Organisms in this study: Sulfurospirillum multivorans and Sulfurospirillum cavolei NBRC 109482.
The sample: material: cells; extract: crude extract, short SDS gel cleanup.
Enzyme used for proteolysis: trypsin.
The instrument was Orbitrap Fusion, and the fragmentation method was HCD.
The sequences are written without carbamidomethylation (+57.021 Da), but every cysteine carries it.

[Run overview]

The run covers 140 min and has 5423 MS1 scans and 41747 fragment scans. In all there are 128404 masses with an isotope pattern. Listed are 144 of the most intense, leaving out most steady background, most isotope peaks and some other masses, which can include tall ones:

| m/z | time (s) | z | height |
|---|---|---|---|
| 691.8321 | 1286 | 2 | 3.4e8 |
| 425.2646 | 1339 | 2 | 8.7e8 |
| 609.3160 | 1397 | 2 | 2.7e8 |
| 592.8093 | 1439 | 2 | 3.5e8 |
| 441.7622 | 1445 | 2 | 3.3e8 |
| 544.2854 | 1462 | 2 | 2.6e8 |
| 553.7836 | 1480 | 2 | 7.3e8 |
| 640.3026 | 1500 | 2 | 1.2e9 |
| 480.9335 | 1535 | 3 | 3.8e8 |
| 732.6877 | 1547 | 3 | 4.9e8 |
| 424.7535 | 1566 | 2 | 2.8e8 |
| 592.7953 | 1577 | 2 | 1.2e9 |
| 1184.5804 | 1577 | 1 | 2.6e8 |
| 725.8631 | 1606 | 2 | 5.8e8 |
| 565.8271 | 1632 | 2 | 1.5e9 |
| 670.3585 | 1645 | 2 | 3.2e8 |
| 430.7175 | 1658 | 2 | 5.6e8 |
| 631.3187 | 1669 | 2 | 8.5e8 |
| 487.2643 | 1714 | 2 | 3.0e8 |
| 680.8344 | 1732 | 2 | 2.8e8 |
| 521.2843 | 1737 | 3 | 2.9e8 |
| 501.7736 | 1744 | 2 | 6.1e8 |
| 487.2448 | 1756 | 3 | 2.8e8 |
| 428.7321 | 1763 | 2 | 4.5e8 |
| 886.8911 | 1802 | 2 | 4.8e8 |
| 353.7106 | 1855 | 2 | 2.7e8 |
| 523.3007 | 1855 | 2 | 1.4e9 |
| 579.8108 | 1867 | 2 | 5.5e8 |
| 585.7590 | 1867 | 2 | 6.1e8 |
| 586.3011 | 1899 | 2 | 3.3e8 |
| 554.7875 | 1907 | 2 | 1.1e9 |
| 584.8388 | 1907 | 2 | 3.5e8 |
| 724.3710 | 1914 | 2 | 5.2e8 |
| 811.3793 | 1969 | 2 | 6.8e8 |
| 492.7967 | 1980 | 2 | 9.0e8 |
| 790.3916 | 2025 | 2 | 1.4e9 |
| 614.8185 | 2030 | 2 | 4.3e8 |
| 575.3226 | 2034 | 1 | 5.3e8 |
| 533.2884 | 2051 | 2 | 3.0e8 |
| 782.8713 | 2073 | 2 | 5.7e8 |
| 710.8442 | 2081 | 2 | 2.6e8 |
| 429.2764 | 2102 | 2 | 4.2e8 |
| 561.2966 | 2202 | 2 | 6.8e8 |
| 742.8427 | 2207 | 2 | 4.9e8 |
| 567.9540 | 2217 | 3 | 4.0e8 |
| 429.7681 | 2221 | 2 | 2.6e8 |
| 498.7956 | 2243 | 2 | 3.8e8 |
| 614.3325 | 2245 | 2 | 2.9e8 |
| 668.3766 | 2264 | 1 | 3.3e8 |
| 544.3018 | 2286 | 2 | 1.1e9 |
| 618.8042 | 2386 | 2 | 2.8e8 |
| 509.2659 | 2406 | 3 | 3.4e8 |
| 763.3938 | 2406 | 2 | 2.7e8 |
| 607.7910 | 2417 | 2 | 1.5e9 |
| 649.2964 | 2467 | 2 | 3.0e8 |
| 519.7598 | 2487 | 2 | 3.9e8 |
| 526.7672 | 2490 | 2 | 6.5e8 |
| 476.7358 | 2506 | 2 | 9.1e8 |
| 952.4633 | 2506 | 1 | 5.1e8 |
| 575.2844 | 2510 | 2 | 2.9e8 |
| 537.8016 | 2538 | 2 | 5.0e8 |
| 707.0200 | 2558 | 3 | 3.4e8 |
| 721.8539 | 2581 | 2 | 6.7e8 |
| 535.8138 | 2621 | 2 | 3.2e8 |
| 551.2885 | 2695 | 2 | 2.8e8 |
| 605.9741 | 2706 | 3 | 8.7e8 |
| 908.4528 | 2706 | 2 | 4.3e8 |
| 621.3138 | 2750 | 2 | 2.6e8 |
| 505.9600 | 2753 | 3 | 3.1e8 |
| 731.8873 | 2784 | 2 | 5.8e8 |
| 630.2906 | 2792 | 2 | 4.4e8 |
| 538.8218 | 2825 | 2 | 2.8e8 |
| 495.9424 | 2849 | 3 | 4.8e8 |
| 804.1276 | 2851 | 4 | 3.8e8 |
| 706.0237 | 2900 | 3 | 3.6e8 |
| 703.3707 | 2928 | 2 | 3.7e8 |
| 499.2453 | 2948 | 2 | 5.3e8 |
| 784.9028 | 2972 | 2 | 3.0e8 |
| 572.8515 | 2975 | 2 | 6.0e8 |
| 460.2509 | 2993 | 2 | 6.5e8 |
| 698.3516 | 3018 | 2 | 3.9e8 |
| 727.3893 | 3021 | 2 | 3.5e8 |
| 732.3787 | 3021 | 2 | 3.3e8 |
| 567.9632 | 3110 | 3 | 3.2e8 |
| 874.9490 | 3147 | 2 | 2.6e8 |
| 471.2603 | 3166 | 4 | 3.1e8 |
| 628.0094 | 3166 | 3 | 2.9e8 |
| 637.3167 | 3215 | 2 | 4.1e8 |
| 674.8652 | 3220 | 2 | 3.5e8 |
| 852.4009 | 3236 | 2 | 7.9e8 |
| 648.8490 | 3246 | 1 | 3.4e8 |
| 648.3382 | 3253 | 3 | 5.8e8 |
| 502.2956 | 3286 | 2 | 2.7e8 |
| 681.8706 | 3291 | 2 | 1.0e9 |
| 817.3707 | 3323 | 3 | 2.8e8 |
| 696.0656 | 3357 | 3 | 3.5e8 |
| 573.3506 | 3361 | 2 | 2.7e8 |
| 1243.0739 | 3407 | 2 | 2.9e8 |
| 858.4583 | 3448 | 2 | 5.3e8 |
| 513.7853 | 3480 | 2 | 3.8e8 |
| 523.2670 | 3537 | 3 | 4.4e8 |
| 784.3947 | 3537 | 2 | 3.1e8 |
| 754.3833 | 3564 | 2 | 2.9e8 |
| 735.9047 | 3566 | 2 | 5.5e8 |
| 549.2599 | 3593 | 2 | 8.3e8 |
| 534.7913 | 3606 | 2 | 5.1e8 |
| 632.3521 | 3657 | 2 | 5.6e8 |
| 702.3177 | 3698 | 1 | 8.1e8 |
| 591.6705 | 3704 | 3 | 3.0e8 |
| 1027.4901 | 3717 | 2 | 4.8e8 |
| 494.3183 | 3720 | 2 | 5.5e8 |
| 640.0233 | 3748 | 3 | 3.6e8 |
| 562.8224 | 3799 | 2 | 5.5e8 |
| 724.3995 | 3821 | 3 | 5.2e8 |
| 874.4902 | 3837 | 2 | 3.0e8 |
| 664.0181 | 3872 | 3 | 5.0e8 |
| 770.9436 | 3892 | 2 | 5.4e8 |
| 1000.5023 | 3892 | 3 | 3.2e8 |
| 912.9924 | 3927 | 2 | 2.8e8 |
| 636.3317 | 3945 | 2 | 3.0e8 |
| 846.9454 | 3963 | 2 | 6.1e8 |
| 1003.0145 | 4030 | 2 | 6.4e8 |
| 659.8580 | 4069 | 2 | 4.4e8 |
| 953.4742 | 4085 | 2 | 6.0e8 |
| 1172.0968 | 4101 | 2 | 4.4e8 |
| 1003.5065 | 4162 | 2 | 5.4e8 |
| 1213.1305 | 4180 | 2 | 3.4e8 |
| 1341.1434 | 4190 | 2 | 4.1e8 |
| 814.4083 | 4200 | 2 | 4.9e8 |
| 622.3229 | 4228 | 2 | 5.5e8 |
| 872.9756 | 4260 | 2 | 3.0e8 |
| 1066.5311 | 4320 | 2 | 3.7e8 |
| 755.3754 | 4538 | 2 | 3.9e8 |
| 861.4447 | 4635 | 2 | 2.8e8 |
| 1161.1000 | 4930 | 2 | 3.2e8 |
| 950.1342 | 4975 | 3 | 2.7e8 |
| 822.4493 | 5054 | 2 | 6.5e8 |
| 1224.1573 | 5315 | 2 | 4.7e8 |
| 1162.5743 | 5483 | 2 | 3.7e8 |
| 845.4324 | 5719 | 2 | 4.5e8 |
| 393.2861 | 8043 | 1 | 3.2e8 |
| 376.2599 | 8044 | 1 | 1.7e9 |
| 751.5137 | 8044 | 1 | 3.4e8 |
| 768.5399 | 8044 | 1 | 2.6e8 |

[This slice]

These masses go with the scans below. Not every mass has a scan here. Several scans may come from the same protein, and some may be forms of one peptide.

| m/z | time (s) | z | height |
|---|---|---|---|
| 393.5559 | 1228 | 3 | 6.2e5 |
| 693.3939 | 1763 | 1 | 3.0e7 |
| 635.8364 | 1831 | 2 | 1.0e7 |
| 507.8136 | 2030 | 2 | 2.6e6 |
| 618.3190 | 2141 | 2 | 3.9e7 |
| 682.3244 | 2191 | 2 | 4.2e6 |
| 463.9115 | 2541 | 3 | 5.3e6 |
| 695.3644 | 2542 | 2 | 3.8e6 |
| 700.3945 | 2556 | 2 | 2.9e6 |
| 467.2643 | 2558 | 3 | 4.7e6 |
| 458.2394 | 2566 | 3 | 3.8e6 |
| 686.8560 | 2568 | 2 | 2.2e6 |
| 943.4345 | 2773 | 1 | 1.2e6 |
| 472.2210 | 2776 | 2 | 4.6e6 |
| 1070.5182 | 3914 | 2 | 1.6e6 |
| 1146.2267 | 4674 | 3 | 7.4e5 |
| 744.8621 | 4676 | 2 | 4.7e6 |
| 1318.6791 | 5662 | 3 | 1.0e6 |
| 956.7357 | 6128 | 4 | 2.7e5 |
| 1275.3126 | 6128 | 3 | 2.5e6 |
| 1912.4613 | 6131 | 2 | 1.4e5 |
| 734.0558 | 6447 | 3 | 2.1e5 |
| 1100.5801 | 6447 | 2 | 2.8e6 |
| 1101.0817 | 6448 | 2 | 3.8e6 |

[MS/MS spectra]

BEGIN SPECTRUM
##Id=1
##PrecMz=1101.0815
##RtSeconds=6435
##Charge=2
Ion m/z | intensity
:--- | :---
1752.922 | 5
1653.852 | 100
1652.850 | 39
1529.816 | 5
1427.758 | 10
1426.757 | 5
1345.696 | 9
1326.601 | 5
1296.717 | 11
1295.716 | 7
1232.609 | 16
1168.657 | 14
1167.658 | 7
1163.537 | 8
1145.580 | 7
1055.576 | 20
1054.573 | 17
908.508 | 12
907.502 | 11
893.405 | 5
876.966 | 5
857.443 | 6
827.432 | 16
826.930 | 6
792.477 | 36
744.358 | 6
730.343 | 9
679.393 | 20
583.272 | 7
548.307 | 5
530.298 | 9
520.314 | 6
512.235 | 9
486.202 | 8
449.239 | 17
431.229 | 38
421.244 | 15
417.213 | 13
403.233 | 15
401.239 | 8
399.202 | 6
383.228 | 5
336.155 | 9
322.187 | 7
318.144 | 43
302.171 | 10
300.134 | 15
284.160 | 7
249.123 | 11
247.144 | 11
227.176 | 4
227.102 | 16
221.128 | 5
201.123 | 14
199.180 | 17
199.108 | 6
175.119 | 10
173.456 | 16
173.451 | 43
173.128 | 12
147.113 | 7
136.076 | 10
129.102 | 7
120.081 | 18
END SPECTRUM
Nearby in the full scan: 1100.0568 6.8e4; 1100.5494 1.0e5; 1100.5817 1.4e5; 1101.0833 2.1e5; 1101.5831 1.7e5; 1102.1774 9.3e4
What each peak is: 175.119 y1, 322.187 y2, 679.393 y5, 792.477 y6, 907.502 y7, 1054.573 y8, 1167.658 y9, 1295.716 y10, 1426.757 y11, 1652.850 y13, 826.930 y13²⁺, 249.123 b2, 336.155 b3, 449.239 b4, 548.307 b5, 318.144 b3-H2O, 431.229 b4-H2O, 530.298 b5-H2O, 221.128 a2, 421.244 a4, 520.314 a5, 284.160 internal TSI-H2O, 302.171 internal TSI, 401.239 internal TSIV, 486.202 internal PEMQ, 120.081 imm F, 827.432 y13²⁺+i, 908.508 y7+i, 1055.576 y8+i, 1168.657 y9+i, 1296.717 y10+i, 1427.758 y11+i, 1653.852 y13+i
Best hit: FTSIVPEMQLFDLPFIFR as its M+1 isotope [0.85]; FTSIVPEMQLFDLPFLFR as its M+1 isotope [0.10]

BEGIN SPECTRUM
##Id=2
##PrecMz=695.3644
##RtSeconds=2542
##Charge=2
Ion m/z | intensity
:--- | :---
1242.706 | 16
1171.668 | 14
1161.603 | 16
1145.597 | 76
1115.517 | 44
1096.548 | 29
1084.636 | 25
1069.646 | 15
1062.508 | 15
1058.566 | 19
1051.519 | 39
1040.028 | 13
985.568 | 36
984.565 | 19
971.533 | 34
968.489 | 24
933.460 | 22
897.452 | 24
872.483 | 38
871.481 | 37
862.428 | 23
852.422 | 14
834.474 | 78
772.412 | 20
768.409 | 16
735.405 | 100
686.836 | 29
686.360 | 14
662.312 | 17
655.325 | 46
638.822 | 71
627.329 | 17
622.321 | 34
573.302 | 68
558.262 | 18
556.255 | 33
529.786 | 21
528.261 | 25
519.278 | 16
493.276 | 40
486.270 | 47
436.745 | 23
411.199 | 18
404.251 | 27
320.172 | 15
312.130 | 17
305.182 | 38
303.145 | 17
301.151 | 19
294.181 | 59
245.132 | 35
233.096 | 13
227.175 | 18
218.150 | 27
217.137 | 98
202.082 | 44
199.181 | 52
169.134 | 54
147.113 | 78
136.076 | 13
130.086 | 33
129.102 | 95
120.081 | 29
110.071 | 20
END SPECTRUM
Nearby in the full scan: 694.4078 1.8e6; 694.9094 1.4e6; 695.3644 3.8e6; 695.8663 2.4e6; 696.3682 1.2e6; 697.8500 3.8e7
What each peak is: 147.113 y1, 294.181 y2, 493.276 y4, 622.321 y5, 735.405 y6, 834.474 y7, 971.533 y8, 486.270 y8²⁺, 1058.566 y9, 529.786 y9²⁺, 1145.597 y10, 573.302 y10²⁺, 638.822 y11²⁺, 245.132 b2, 556.255 b5, 655.325 b6, 768.409 b7, 897.452 b8, 968.489 b9, 1096.548 b10, 129.102 y1-H2O, 130.086 y1-NH3, 217.137 a2, 528.261 a5, 627.329 a6, 686.360 p-H2O²⁺, 312.130 internal SSH, 411.199 internal SSHV, 110.071 imm H, 120.081 imm F
Best hit: IMSSHVLEAQFK [0.99]
Probably co-isolated: YRPNVAAVIVSAK/2 at m/z 694.41, with 218.150 y2, 305.182 y3, 320.172 b2, 404.251 y4, 772.412 b7, 871.481 b8, 984.565 b9

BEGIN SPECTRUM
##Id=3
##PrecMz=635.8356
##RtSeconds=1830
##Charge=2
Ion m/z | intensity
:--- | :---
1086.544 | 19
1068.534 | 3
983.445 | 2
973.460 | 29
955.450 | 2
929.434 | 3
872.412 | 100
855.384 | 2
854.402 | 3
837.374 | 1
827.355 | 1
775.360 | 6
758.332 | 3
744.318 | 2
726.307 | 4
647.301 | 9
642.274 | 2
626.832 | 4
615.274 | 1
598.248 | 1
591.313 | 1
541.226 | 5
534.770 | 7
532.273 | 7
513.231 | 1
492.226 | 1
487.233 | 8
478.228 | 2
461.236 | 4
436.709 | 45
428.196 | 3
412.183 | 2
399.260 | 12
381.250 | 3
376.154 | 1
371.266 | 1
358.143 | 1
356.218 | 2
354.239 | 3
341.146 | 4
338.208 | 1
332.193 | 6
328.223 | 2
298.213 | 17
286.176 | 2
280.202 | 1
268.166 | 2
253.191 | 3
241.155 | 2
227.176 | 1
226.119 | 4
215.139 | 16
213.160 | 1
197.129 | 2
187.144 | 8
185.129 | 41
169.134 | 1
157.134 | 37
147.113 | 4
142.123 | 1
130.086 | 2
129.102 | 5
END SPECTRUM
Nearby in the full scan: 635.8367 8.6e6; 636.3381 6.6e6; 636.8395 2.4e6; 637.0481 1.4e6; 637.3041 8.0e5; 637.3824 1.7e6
What each peak is: 147.113 y1, 332.193 y3, 461.236 y4, 532.273 y5, 647.301 y6, 775.360 y7, 872.412 y8, 436.709 y8²⁺, 973.460 y9, 487.233 y9²⁺, 1086.544 y10, 185.129 b2, 298.213 b3, 399.260 b4, 129.102 y1-H2O, 130.086 y1-NH3, 758.332 y7-NH3, 854.402 y8-H2O, 855.384 y8-NH3, 428.196 y8-NH3²⁺, 955.450 y9-H2O, 478.228 y9-H2O²⁺, 1068.534 y10-H2O, 534.770 y10-H2O²⁺, 591.313 y11-H2O²⁺, 280.202 b3-H2O, 381.250 b4-H2O, 157.134 a2, 371.266 a4, 626.832 p-H2O²⁺, 187.144 internal LT-CO, 197.129 internal LT-H2O, 215.139 internal LT, 226.119 internal PQ, 227.176 internal IL, 328.223 internal ILT, 341.146 internal PQD, 412.183 internal PQDA, 541.226 internal PQDAE, 598.248 internal PQDAEG
Best hit: AILTPQDAEGQK [0.99]

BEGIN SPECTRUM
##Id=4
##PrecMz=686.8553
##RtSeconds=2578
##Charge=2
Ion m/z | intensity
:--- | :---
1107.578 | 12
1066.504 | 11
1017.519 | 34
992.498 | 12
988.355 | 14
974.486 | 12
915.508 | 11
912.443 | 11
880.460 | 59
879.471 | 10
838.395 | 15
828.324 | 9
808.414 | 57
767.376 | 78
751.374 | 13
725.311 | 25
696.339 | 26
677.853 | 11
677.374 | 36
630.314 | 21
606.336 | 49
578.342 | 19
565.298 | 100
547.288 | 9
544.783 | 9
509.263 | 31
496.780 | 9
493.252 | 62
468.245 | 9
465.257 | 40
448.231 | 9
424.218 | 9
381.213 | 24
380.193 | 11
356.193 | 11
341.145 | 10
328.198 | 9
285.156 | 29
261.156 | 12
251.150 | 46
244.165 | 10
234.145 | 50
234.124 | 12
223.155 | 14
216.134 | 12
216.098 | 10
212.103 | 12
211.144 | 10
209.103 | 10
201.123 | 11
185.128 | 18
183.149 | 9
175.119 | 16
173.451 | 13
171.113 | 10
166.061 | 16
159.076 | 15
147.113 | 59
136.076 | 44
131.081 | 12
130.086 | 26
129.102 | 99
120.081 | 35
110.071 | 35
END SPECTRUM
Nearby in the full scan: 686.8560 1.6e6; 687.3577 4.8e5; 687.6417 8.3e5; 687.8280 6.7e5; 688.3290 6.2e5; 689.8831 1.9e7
What each peak is: 147.113 y1, 234.145 y2, 381.213 y3, 468.245 y4, 565.298 y5, 696.339 y6, 767.376 y7, 880.460 y8, 1017.519 y9, 509.263 y9²⁺, 544.783 y10²⁺, 630.314 y12²⁺, 171.113 b2, 285.156 b3, 356.193 b4, 493.252 b5, 606.336 b6, 677.374 b7, 808.414 b8, 992.498 b10, 129.102 y1-H2O, 130.086 y1-NH3, 216.134 y2-H2O, 547.288 y5-H2O, 974.486 b10-H2O, 328.198 a4, 465.257 a5, 578.342 a6, 677.853 p-H2O²⁺, 185.128 internal IA, 209.103 internal AH, 223.155 internal HI-CO, 251.150 internal HI, 110.071 imm H, 120.081 imm F
Best hit: LGNAHIAMPSFSK [0.99]

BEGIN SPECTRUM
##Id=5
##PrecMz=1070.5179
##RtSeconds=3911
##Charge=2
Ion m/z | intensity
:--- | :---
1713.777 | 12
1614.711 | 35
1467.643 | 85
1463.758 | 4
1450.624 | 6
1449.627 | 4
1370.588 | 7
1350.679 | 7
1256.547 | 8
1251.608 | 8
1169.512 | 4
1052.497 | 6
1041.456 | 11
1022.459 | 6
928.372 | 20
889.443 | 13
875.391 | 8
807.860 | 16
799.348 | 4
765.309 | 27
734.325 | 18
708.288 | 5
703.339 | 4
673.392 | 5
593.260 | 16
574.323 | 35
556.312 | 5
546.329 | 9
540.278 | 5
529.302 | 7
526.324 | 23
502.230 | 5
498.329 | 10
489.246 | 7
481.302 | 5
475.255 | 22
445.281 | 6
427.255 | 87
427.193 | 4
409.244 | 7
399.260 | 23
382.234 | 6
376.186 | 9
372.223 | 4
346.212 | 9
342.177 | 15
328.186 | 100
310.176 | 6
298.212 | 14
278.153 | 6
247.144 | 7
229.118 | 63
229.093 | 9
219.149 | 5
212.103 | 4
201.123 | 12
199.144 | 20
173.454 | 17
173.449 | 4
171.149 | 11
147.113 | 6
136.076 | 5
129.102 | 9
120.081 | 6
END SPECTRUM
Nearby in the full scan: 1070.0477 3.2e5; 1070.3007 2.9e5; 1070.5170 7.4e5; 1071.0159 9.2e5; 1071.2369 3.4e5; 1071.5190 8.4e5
What each peak is: 147.113 y1, 278.153 y2, 593.260 y5, 708.288 y6, 765.309 y7, 928.372 y8, 1041.456 y9, 1169.512 y10, 1256.547 y11, 1370.588 y12, 1467.643 y13, 734.325 y13²⁺, 1614.711 y14, 807.860 y14²⁺, 1713.777 y15, 229.118 b2, 328.186 b3, 427.255 b4, 526.324 b5, 673.392 b6, 129.102 y1-H2O, 1449.627 y13-H2O, 1450.624 y13-NH3, 799.348 y14-NH3²⁺, 310.176 b3-H2O, 409.244 b4-H2O, 201.123 a2, 399.260 a4, 498.329 a5, 171.149 internal VV-CO, 199.144 internal VV, 212.103 internal PN, 219.149 internal VF-CO, 247.144 internal VF, 298.212 internal VVV, 346.212 internal VVF, 427.193 internal PNSQ, 445.281 internal VVVF, 540.278 internal PNSQL, 703.339 internal PNSQLY, 120.081 imm F, 136.076 imm Y
Best hit: VEVVVFPNSQLYGDGEEMK [0.99]

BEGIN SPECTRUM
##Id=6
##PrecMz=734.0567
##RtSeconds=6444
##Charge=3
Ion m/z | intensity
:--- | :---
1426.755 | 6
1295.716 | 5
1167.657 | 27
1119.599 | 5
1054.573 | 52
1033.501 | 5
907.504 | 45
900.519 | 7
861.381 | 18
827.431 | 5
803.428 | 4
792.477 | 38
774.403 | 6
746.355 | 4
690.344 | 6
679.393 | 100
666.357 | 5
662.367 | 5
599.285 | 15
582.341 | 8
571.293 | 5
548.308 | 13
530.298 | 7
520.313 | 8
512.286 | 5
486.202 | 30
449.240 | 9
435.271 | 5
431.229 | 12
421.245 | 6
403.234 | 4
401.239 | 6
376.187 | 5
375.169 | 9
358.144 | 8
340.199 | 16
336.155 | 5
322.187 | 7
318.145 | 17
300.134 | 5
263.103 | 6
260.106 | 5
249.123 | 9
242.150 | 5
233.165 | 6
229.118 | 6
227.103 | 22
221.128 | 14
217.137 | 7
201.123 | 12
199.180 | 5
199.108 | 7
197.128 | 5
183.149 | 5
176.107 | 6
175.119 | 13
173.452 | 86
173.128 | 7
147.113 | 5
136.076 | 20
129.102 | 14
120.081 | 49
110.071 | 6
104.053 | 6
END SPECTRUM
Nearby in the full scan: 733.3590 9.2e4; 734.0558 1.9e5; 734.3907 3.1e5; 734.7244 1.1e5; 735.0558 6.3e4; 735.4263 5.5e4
What each peak is: 175.119 y1, 322.187 y2, 435.271 y3, 582.341 y4, 679.393 y5, 340.199 y5²⁺, 792.477 y6, 907.504 y7, 1054.573 y8, 1167.657 y9, 1295.716 y10, 1426.755 y11, 249.123 b2, 336.155 b3, 449.240 b4, 548.308 b5, 774.403 b7, 1033.501 b9, 662.367 y5-NH3, 318.145 b3-H2O, 431.229 b4-H2O, 530.298 b5-H2O, 221.128 a2, 421.245 a4, 520.313 a5, 173.128 internal SI-CO, 197.128 internal VP, 199.108 internal PE-CO, 201.123 internal SI, 227.103 internal PE, 229.118 internal DL, 242.150 internal QL, 260.106 internal MQ, 263.103 internal FD, 358.144 internal PEM, 376.187 internal LFD, 401.239 internal TSIV, 486.202 internal PEMQ, 599.285 internal PEMQL, 746.355 internal PEMQLF, 104.053 imm M, 120.081 imm F
Best hit: FTSIVPEMQLFDLPFIFR [0.70]; FTSIVPEMQLFDLPFLFR [0.30]

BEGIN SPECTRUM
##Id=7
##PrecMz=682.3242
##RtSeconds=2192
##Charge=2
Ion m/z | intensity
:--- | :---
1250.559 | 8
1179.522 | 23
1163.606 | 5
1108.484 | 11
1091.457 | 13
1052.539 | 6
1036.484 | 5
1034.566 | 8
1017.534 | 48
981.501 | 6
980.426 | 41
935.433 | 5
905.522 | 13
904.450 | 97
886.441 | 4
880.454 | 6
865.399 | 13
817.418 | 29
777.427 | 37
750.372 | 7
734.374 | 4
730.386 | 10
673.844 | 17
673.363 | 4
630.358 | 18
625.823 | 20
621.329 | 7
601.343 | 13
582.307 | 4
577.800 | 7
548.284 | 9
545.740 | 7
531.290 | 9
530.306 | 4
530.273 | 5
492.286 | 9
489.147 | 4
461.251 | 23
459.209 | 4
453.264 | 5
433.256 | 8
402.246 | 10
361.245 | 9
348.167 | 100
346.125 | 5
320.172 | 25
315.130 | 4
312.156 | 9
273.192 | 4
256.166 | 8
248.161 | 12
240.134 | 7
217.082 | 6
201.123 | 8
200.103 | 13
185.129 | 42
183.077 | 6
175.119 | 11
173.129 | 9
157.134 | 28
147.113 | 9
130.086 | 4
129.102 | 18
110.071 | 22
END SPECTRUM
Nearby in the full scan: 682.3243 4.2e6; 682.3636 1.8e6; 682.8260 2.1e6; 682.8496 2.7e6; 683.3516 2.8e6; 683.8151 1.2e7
What each peak is: 147.113 y1, 248.161 y2, 361.245 y3, 492.286 y4, 621.329 y5, 750.372 y6, 865.399 y7, 980.426 y8, 1108.484 y9, 1179.522 y10, 1250.559 y11, 185.129 b2, 256.166 b3, 129.102 y1-H2O, 130.086 y1-NH3, 1091.457 y9-NH3, 545.740 y9-H2O²⁺, 157.134 a2, 315.130 internal AQD, 489.147 internal DDEE
Best hit: LAAQDDEEMLTK [0.99]

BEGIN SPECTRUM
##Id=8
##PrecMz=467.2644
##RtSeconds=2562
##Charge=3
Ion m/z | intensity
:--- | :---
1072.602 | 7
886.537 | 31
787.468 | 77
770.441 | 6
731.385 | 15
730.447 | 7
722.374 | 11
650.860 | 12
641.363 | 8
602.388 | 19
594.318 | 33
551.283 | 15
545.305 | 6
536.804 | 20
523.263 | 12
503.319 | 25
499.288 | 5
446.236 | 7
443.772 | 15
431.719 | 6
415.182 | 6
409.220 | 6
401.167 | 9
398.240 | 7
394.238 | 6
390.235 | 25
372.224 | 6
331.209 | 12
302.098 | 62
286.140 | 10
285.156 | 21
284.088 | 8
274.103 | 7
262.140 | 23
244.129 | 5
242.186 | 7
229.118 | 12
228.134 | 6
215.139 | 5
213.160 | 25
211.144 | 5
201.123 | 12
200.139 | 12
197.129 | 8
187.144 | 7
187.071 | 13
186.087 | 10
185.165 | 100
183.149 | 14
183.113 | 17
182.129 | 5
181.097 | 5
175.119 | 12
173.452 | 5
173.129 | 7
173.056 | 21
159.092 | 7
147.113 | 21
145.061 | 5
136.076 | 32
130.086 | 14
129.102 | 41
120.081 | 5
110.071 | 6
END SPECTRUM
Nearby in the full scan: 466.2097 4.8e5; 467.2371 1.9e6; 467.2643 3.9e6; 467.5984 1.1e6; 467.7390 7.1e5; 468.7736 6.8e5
What each peak is: 147.113 y1, 262.140 y2, 390.235 y3, 503.319 y4, 602.388 y5, 730.447 y6, 787.468 y7, 394.238 y7²⁺, 886.537 y8, 443.772 y8²⁺, 1072.602 y10, 536.804 y10²⁺, 594.318 y11²⁺, 650.860 y12²⁺, 213.160 b2, 129.102 y1-H2O, 130.086 y1-NH3, 244.129 y2-H2O, 372.224 y3-H2O, 770.441 y7-NH3, 499.288 y9-H2O²⁺, 185.165 a2, 145.061 internal DG-CO, 173.056 internal DG, 186.087 internal GQ, 187.071 internal GE, 200.139 internal QV-CO, 201.123 internal LD-CO, 228.134 internal QV, 229.118 internal LD, 242.186 internal LK, 284.088 internal DGE-H2O, 285.156 internal VGQ, 286.140 internal LDG, 302.098 internal DGE, 398.240 internal GQVL, 401.167 internal DGEV, 415.182 internal LDGE
Best hit: VLDGEVGQVLKDK [0.99]
Probably co-isolated: YQGGHNAGHTIWVDGVR/4 at m/z 467.48, with 175.119 y1, 331.209 y3, 446.236 y4, 545.305 y5, 731.385 y6

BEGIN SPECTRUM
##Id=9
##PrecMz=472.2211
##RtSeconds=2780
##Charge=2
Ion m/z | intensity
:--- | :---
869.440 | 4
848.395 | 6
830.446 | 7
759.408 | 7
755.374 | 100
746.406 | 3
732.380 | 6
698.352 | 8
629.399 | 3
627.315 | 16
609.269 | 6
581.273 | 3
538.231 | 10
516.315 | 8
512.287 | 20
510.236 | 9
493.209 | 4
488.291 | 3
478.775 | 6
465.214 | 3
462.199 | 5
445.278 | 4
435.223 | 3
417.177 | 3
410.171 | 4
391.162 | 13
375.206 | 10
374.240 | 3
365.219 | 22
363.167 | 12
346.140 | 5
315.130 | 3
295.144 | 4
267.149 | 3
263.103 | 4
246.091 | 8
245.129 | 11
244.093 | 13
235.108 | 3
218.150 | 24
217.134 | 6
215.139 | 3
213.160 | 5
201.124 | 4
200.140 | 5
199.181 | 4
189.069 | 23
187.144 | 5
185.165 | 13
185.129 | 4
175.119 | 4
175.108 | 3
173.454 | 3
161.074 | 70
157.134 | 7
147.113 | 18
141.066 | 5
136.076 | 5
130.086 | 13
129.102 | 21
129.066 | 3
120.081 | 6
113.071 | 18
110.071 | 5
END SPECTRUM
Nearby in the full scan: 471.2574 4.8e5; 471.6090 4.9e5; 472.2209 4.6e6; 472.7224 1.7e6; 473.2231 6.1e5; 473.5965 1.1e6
What each peak is: 147.113 y1, 218.150 y2, 365.219 y3, 512.287 y4, 627.315 y5, 698.352 y6, 755.374 y7, 189.069 b2, 246.091 b3, 129.102 y1-H2O, 130.086 y1-NH3, 200.140 y2-H2O, 201.124 y2-NH3, 161.074 a2, 129.066 internal GA, 235.108 internal DF-CO, 244.093 internal GAD, 263.103 internal DF, 267.149 internal FF-CO, 295.144 internal FF, 391.162 internal GADF, 410.171 internal DFF, 120.081 imm F
Best hit: GMGADFFAK [0.99]
Probably co-isolated: IAGVDLPMK/2 at m/z 472.27, with 185.129 b2, 375.206 y3, 488.291 y4, 759.408 y7, 830.446 y8

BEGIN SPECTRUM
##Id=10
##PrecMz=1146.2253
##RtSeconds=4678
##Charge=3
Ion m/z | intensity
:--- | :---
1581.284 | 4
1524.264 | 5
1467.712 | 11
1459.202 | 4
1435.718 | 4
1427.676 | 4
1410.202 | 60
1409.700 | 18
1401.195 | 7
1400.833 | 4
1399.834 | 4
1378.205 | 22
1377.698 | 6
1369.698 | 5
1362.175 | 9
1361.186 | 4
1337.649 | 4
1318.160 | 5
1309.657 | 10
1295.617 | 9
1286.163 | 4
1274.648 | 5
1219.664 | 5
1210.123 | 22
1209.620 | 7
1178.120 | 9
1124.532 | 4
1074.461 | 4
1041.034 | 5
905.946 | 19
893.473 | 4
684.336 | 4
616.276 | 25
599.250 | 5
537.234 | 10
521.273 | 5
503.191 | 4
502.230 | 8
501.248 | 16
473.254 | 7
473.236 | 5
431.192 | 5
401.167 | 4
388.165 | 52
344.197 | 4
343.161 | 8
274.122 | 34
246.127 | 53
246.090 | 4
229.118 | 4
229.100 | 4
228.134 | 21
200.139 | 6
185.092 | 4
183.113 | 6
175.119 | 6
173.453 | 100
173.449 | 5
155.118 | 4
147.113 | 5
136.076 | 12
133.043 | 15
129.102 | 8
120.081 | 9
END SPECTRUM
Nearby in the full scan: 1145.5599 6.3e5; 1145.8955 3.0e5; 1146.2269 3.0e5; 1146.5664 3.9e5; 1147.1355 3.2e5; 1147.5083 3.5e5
What each peak is: none
Best hit: no reliable match

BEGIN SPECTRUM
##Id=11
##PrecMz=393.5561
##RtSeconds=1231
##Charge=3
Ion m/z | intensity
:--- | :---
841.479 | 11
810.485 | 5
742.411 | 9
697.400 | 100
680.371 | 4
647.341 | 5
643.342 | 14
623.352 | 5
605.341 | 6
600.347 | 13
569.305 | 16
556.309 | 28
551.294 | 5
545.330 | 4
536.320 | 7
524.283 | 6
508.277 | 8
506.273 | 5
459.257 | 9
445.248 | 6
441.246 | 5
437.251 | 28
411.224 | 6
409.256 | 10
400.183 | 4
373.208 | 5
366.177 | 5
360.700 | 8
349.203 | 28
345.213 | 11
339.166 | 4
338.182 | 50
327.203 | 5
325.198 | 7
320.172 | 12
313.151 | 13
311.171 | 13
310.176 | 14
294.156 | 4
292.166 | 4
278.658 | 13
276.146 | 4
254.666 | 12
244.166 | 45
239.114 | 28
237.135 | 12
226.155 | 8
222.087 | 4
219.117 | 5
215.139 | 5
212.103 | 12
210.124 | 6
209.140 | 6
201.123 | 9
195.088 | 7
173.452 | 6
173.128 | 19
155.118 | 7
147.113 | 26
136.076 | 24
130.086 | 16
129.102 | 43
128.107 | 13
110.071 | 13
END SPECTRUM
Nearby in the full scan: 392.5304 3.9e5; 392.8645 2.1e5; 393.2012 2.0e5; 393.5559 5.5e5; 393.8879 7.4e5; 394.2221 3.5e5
What each peak is: 147.113 y1, 244.166 y2, 345.213 y3, 459.257 y4, 556.309 y5, 278.658 y5²⁺, 643.342 y6, 742.411 y7, 841.479 y8, 201.123 b2, 338.182 b3, 437.251 b4, 536.320 b5, 623.352 b6, 129.102 y1-H2O, 130.086 y1-NH3, 226.155 y2-H2O, 327.203 y3-H2O, 441.246 y4-H2O, 320.172 b3-H2O, 210.124 b4-H2O²⁺, 605.341 b6-H2O, 173.128 a2, 409.256 a4, 209.140 internal HV-CO, 212.103 internal PN, 237.135 internal HV, 239.114 internal TH, 313.151 internal PNT, 400.183 internal SPNT, 110.071 imm H
Best hit: VTHVVSPNTPK [0.99]

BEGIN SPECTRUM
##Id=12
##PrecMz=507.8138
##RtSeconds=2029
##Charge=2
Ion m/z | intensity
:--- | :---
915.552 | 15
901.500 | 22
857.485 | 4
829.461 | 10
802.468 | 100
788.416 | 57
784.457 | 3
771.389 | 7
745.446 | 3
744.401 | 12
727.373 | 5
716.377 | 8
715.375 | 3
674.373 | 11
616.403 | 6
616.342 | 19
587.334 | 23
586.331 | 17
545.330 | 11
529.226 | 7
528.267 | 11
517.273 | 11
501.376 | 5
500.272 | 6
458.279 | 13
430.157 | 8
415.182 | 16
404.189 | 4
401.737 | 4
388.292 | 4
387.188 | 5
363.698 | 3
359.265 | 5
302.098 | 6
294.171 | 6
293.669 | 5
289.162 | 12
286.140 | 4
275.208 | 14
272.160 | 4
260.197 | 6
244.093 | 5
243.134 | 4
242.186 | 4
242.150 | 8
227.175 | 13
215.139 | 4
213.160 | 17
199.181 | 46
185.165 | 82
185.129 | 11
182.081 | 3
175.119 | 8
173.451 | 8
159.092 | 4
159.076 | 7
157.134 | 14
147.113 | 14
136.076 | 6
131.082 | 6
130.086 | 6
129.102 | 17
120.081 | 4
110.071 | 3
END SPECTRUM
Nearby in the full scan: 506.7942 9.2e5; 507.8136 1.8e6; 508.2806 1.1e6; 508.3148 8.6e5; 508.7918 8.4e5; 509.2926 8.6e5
What each peak is: 147.113 y1, 275.208 y2, 388.292 y3, 501.376 y4, 616.403 y5, 745.446 y6, 802.468 y7, 401.737 y7²⁺, 915.552 y8, 458.279 y8²⁺, 213.160 b2, 129.102 y1-H2O, 130.086 y1-NH3, 784.457 y7-H2O, 185.165 a2, 242.186 a3, 302.098 internal GED, 415.182 internal IGED
Best hit: VIGEDLIKK [0.99]
Probably co-isolated: ILNEGEVIK/2 at m/z 507.80, with 227.175 b2, 260.197 y2, 359.265 y3, 545.330 y5, 674.373 y6, 788.416 y7, 901.500 y8

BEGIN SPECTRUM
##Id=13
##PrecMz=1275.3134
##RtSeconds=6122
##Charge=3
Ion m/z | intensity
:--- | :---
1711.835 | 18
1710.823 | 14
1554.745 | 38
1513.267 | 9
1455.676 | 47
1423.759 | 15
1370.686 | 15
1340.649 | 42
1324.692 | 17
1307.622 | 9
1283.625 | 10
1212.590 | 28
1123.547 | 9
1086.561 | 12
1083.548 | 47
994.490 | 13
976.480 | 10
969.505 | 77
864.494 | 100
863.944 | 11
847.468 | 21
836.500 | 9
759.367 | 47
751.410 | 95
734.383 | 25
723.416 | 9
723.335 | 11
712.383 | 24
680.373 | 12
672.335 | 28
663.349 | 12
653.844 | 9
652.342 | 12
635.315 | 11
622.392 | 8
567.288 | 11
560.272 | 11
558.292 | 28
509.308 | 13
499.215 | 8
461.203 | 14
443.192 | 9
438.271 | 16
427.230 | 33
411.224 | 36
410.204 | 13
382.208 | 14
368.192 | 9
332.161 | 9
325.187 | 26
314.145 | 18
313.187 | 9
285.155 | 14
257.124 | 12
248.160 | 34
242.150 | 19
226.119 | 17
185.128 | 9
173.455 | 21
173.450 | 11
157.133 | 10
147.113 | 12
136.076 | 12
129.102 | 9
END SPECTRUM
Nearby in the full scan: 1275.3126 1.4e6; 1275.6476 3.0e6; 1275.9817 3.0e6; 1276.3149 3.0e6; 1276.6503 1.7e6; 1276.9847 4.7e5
What each peak is: 147.113 y1, 248.160 y2, 411.224 y3, 558.292 y4, 672.335 y5, 759.367 y6, 969.505 y8, 1083.548 y9, 1212.590 y10, 1283.625 y11, 1340.649 y12, 1455.676 y13, 1554.745 y14, 1710.823 y16, 185.128 b2, 242.150 b3, 313.187 b4, 427.230 b5, 652.342 b7, 751.410 b8, 864.494 b9, 1324.692 b13, 1423.759 b14, 129.102 y1-H2O, 410.204 b5-NH3, 635.315 b7-NH3, 734.383 b8-NH3, 847.468 b9-NH3, 157.133 a2, 723.416 a8, 836.500 a9, 226.119 internal PQ, 257.124 internal QQ, 285.155 internal QGV, 314.145 internal QQG, 325.187 internal PQV, 332.161 internal PFS, 438.271 internal PQVL, 461.203 internal PFSE, 560.272 internal PFSEV, 723.335 internal PFSEVY, 136.076 imm Y, 1711.835 y16+i
Best hit: AIGANPQVLPFSEVYSALQQGVVDGAENPLSNFYTK [0.99]

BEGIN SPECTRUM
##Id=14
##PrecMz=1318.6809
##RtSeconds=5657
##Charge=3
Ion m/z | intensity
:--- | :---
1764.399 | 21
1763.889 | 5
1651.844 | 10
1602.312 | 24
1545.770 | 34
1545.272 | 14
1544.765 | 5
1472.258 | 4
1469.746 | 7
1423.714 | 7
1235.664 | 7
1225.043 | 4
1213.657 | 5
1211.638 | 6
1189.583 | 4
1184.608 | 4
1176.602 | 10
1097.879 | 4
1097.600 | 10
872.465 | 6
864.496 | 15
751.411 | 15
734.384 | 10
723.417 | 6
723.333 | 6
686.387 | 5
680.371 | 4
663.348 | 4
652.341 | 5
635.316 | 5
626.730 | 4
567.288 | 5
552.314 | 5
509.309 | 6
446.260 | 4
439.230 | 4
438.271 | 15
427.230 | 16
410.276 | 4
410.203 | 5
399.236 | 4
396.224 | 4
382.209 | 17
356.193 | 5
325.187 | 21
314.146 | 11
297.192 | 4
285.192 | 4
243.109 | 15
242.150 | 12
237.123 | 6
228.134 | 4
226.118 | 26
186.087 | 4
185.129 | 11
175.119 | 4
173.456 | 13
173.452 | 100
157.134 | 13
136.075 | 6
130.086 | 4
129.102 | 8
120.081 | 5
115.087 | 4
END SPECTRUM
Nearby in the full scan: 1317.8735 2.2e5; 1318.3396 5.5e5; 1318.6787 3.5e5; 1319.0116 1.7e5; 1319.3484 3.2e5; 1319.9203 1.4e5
What each peak is: 686.387 y5, 1097.600 y9, 1211.638 y10, 1544.765 y28²⁺, 185.129 b2, 242.150 b3, 427.230 b5, 652.341 b7, 751.411 b8, 864.496 b9, 129.102 y1-H2O, 130.086 y1-NH3, 1763.889 y16-H2O, 410.203 b5-NH3, 635.316 b7-NH3, 734.384 b8-NH3, 157.134 a2, 399.236 a5, 723.417 a8, 243.109 internal GAN, 314.146 internal QQG, 325.187 internal PQV, 356.193 internal IGAN, 438.271 internal PQVL, 439.230 internal NPQV, 723.333 internal PFSEVY, 120.081 imm F, 136.075 imm Y, 1545.272 y28²⁺+i, 1545.770 y28²⁺+2i
Best hit: AIGANPQVLPFSEVYSALQQGVVDGAENPLSNFYTKK as its M+2 isotope [0.80]

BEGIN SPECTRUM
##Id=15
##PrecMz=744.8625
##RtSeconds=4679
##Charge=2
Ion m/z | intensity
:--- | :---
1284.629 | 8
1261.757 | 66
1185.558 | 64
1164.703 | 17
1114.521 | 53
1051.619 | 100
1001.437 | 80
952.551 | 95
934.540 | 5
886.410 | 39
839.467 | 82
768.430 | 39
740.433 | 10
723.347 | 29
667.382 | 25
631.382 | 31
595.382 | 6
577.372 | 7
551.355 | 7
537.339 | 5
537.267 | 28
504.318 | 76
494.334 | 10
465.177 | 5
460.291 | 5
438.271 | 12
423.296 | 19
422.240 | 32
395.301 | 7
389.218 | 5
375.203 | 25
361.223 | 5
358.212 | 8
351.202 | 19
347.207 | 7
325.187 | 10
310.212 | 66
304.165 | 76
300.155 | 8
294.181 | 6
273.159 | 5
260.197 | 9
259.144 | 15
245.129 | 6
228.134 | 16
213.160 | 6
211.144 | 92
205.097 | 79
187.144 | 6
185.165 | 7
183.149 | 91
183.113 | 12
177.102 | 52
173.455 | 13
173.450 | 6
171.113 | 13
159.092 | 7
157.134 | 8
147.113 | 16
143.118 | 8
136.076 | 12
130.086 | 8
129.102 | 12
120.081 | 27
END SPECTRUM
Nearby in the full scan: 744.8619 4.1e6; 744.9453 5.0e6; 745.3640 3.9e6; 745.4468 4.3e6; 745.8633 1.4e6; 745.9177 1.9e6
What each peak is: 147.113 y1, 294.181 y2, 351.202 y3, 422.240 y4, 537.267 y5, 723.347 y6, 886.410 y7, 1001.437 y8, 1114.521 y9, 1185.558 y10, 1284.629 y11, 205.097 b2, 304.165 b3, 375.203 b4, 129.102 y1-H2O, 130.086 y1-NH3, 177.102 a2, 347.207 a4, 300.155 internal ALD, 465.177 internal DYW, 120.081 imm F, 136.076 imm Y, 159.092 imm W
Best hit: GFVALDYWDAGFK [0.99]
Probably co-isolated: GAVPIVLATYPFLK/2 at m/z 744.95, with 228.134 b3, 260.197 y2, 325.187 b4, 438.271 b5, 504.318 y4, 537.339 b6, 667.382 y5, 768.430 y6, 839.467 y7, 952.551 y8, 1051.619 y9, 1164.703 y10, 1261.757 y11

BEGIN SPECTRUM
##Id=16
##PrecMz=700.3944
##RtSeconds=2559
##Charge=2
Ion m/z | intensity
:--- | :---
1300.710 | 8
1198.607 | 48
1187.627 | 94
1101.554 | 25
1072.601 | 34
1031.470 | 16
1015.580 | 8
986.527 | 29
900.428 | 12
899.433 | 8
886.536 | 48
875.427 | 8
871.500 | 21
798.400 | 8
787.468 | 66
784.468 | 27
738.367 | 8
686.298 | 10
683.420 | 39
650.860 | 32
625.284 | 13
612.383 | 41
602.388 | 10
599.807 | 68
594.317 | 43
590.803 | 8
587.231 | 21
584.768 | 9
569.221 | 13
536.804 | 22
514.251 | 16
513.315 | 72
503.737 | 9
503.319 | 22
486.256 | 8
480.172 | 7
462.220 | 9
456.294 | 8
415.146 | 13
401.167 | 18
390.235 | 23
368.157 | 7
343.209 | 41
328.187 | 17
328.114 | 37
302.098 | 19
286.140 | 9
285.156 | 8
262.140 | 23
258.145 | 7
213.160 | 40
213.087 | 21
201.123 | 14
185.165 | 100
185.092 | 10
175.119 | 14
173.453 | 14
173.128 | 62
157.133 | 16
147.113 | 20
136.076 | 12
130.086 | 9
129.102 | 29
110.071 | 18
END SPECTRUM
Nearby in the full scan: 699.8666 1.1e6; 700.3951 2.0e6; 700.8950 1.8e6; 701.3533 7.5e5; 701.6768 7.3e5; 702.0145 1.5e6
The same neutral mass as scan 8, in a different charge state and at about the same time. Shared peaks include scan 8's y4, y5, y7, y8, y10, y10²⁺, y11²⁺ and y12²⁺.
What each peak is: 147.113 y1, 262.140 y2, 390.235 y3, 503.319 y4, 602.388 y5, 787.468 y7, 886.536 y8, 1015.580 y9, 1072.601 y10, 536.804 y10²⁺, 1187.627 y11, 594.317 y11²⁺, 1300.710 y12, 650.860 y12²⁺, 213.160 b2, 328.187 b3, 514.251 b5, 798.400 b8, 129.102 y1-H2O, 130.086 y1-NH3, 185.165 a2, 486.256 a5, 285.156 internal VGQ, 286.140 internal LDG, 302.098 internal DGE, 401.167 internal DGEV
Best hit: VLDGEVGQVLKDK [0.99]
Probably co-isolated: SIPDDSTAVGLPAR/2 at m/z 699.87, with 175.119 y1, 201.123 b2, 343.209 y3, 456.294 y4, 513.315 y5, 612.383 y6, 683.420 y7, 784.468 y8, 871.500 y9, 986.527 y10, 1101.554 y11, 1198.607 y12

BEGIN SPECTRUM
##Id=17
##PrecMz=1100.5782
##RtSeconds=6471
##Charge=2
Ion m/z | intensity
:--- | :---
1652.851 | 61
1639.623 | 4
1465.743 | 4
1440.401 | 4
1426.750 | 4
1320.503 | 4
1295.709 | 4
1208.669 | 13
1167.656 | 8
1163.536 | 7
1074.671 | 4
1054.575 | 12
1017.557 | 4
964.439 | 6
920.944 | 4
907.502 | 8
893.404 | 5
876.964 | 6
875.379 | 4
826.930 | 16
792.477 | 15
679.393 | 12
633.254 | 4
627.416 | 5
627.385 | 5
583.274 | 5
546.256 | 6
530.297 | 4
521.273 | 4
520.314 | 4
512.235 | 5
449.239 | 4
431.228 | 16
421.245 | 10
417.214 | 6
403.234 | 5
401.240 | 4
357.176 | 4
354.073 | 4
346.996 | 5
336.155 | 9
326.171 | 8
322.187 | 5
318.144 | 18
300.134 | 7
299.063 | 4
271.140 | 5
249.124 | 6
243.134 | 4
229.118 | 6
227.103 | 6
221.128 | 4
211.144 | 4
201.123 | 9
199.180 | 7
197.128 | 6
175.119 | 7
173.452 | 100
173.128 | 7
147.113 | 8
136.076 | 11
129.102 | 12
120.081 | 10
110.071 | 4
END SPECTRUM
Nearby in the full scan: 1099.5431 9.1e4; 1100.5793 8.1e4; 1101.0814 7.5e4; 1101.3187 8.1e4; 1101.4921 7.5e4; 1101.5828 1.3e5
What each peak is: 175.119 y1, 322.187 y2, 679.393 y5, 792.477 y6, 907.502 y7, 1054.575 y8, 1167.656 y9, 1295.709 y10, 1426.750 y11, 1652.851 y13, 826.930 y13²⁺, 249.124 b2, 336.155 b3, 449.239 b4, 318.144 b3-H2O, 431.228 b4-H2O, 530.297 b5-H2O, 221.128 a2, 421.245 a4, 326.171 internal VPE, 401.240 internal TSIV, 120.081 imm F
Best hit: FTSIVPEMQLFDLPFIFR [0.70]; FTSIVPEMQLFDLPFLFR [0.30]

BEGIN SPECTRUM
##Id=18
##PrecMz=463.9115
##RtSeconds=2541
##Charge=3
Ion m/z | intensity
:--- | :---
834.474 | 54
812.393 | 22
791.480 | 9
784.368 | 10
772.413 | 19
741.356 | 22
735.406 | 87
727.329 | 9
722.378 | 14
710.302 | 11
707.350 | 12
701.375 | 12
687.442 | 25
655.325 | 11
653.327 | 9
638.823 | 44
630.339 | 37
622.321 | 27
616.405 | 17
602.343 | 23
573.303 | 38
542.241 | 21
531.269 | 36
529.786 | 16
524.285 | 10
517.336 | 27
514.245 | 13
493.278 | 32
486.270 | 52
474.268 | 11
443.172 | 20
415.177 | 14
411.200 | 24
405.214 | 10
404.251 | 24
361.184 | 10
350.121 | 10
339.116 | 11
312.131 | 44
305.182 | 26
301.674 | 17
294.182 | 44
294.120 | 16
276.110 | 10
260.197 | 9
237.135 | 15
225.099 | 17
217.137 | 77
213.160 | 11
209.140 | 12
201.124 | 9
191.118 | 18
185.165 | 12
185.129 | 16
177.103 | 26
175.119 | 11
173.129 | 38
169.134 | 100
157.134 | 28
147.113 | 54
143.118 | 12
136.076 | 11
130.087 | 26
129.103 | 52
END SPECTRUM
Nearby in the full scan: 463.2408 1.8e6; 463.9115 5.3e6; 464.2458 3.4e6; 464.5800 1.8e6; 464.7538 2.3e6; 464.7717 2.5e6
The same neutral mass as scan 2, in a different charge state and at about the same time. Recurring here: that scan's y4, y5, y6, y7, y8²⁺, y9²⁺, y10²⁺ and y11²⁺.
What each peak is: 147.113 y1, 294.182 y2, 493.278 y4, 622.321 y5, 735.406 y6, 834.474 y7, 486.270 y8²⁺, 529.786 y9²⁺, 573.303 y10²⁺, 638.823 y11²⁺, 655.325 b6, 129.103 y1-H2O, 130.087 y1-NH3, 405.214 y3-NH3, 217.137 a2, 294.120 internal SSH-H2O, 312.131 internal SSH, 411.200 internal SSHV, 443.172 internal MSSH
Best hit: IMSSHVLEAQFK [0.99]

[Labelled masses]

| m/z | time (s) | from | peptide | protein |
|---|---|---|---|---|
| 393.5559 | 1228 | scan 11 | VTHVVSPNTPK | TRAP-type C4-dicarboxylate transport system, periplasmic component (A0AA86AL92) |
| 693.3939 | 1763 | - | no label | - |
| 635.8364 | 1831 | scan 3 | AILTPQDAEGQK | TRAP-type C4-dicarboxylate transport system, periplasmic component (A0AA86AL92) |
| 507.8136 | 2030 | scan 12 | VIGEDLIKK | TRAP-type C4-dicarboxylate transport system, periplasmic component (A0AA86AL92) |
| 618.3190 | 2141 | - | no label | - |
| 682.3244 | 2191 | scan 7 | LAAQDDEEMLTK | TRAP-type C4-dicarboxylate transport system, periplasmic component (A0AA86AL92) |
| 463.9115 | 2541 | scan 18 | IMSSHVLEAQFK | TRAP-type C4-dicarboxylate transport system, periplasmic component (A0AA86AL92) |
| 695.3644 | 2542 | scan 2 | IMSSHVLEAQFK | TRAP-type C4-dicarboxylate transport system, periplasmic component (A0AA86AL92) |
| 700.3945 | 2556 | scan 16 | VLDGEVGQVLKDK | TRAP-type C4-dicarboxylate transport system, periplasmic component (A0AA86AL92) |
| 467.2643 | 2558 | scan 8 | VLDGEVGQVLKDK | TRAP-type C4-dicarboxylate transport system, periplasmic component (A0AA86AL92) |
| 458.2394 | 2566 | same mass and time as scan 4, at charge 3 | LGNAHIAMPSFSK | TRAP-type C4-dicarboxylate transport system, periplasmic component (A0AA86AL92) |
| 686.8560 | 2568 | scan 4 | LGNAHIAMPSFSK | TRAP-type C4-dicarboxylate transport system, periplasmic component (A0AA86AL92) |
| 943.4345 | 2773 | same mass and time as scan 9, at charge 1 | GMGADFFAK | TRAP-type C4-dicarboxylate transport system, periplasmic component (A0AA86AL92) |
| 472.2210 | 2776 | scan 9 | GMGADFFAK | TRAP-type C4-dicarboxylate transport system, periplasmic component (A0AA86AL92) |
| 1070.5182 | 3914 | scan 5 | VEVVVFPNSQLYGDGEEMK | TRAP-type C4-dicarboxylate transport system, periplasmic component (A0AA86AL92) |
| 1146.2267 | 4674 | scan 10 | no label | - |
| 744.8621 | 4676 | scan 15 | GFVALDYWDAGFK | TRAP-type C4-dicarboxylate transport system, periplasmic component (A0AA86AL92) |
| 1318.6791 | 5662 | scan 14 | AIGANPQVLPFSEVYSALQQGVVDGAENPLSNFYTKK as its M+2 isotope (uncertain) | TRAP-type C4-dicarboxylate transport system, periplasmic component (A0AA86AL92), if the peptide is right |
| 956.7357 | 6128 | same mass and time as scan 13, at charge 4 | AIGANPQVLPFSEVYSALQQGVVDGAENPLSNFYTK | TRAP-type C4-dicarboxylate transport system, periplasmic component (A0AA86AL92) |
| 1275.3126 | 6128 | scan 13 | AIGANPQVLPFSEVYSALQQGVVDGAENPLSNFYTK | TRAP-type C4-dicarboxylate transport system, periplasmic component (A0AA86AL92) |
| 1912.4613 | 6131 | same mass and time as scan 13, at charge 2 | AIGANPQVLPFSEVYSALQQGVVDGAENPLSNFYTK | TRAP-type C4-dicarboxylate transport system, periplasmic component (A0AA86AL92) |
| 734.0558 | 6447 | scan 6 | FTSIVPEMQLFDLPFIFR (I or L uncertain) | TRAP-type C4-dicarboxylate transport system, periplasmic component (A0AA86AL92) |
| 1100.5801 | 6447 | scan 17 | FTSIVPEMQLFDLPFIFR (I or L uncertain) | TRAP-type C4-dicarboxylate transport system, periplasmic component (A0AA86AL92) |
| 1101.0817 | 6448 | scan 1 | FTSIVPEMQLFDLPFIFR as its M+1 isotope | TRAP-type C4-dicarboxylate transport system, periplasmic component (A0AA86AL92) |

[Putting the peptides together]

- Scans 1, 2, 3, 4, 5, 6, 7, 8, 9, 11, 12, 13, 15, 16, 17 and 18: 12 peptides of TRAP-type C4-dicarboxylate transport system, periplasmic component (SMUL_0622, A0AA86AL92). These scans cover residues 27-46, 56-74, 78-108, 116-128, 133-145, 153-164, 167-214, 267-278 and 316-324 of its 329 residues. Scan 14 may belong here too.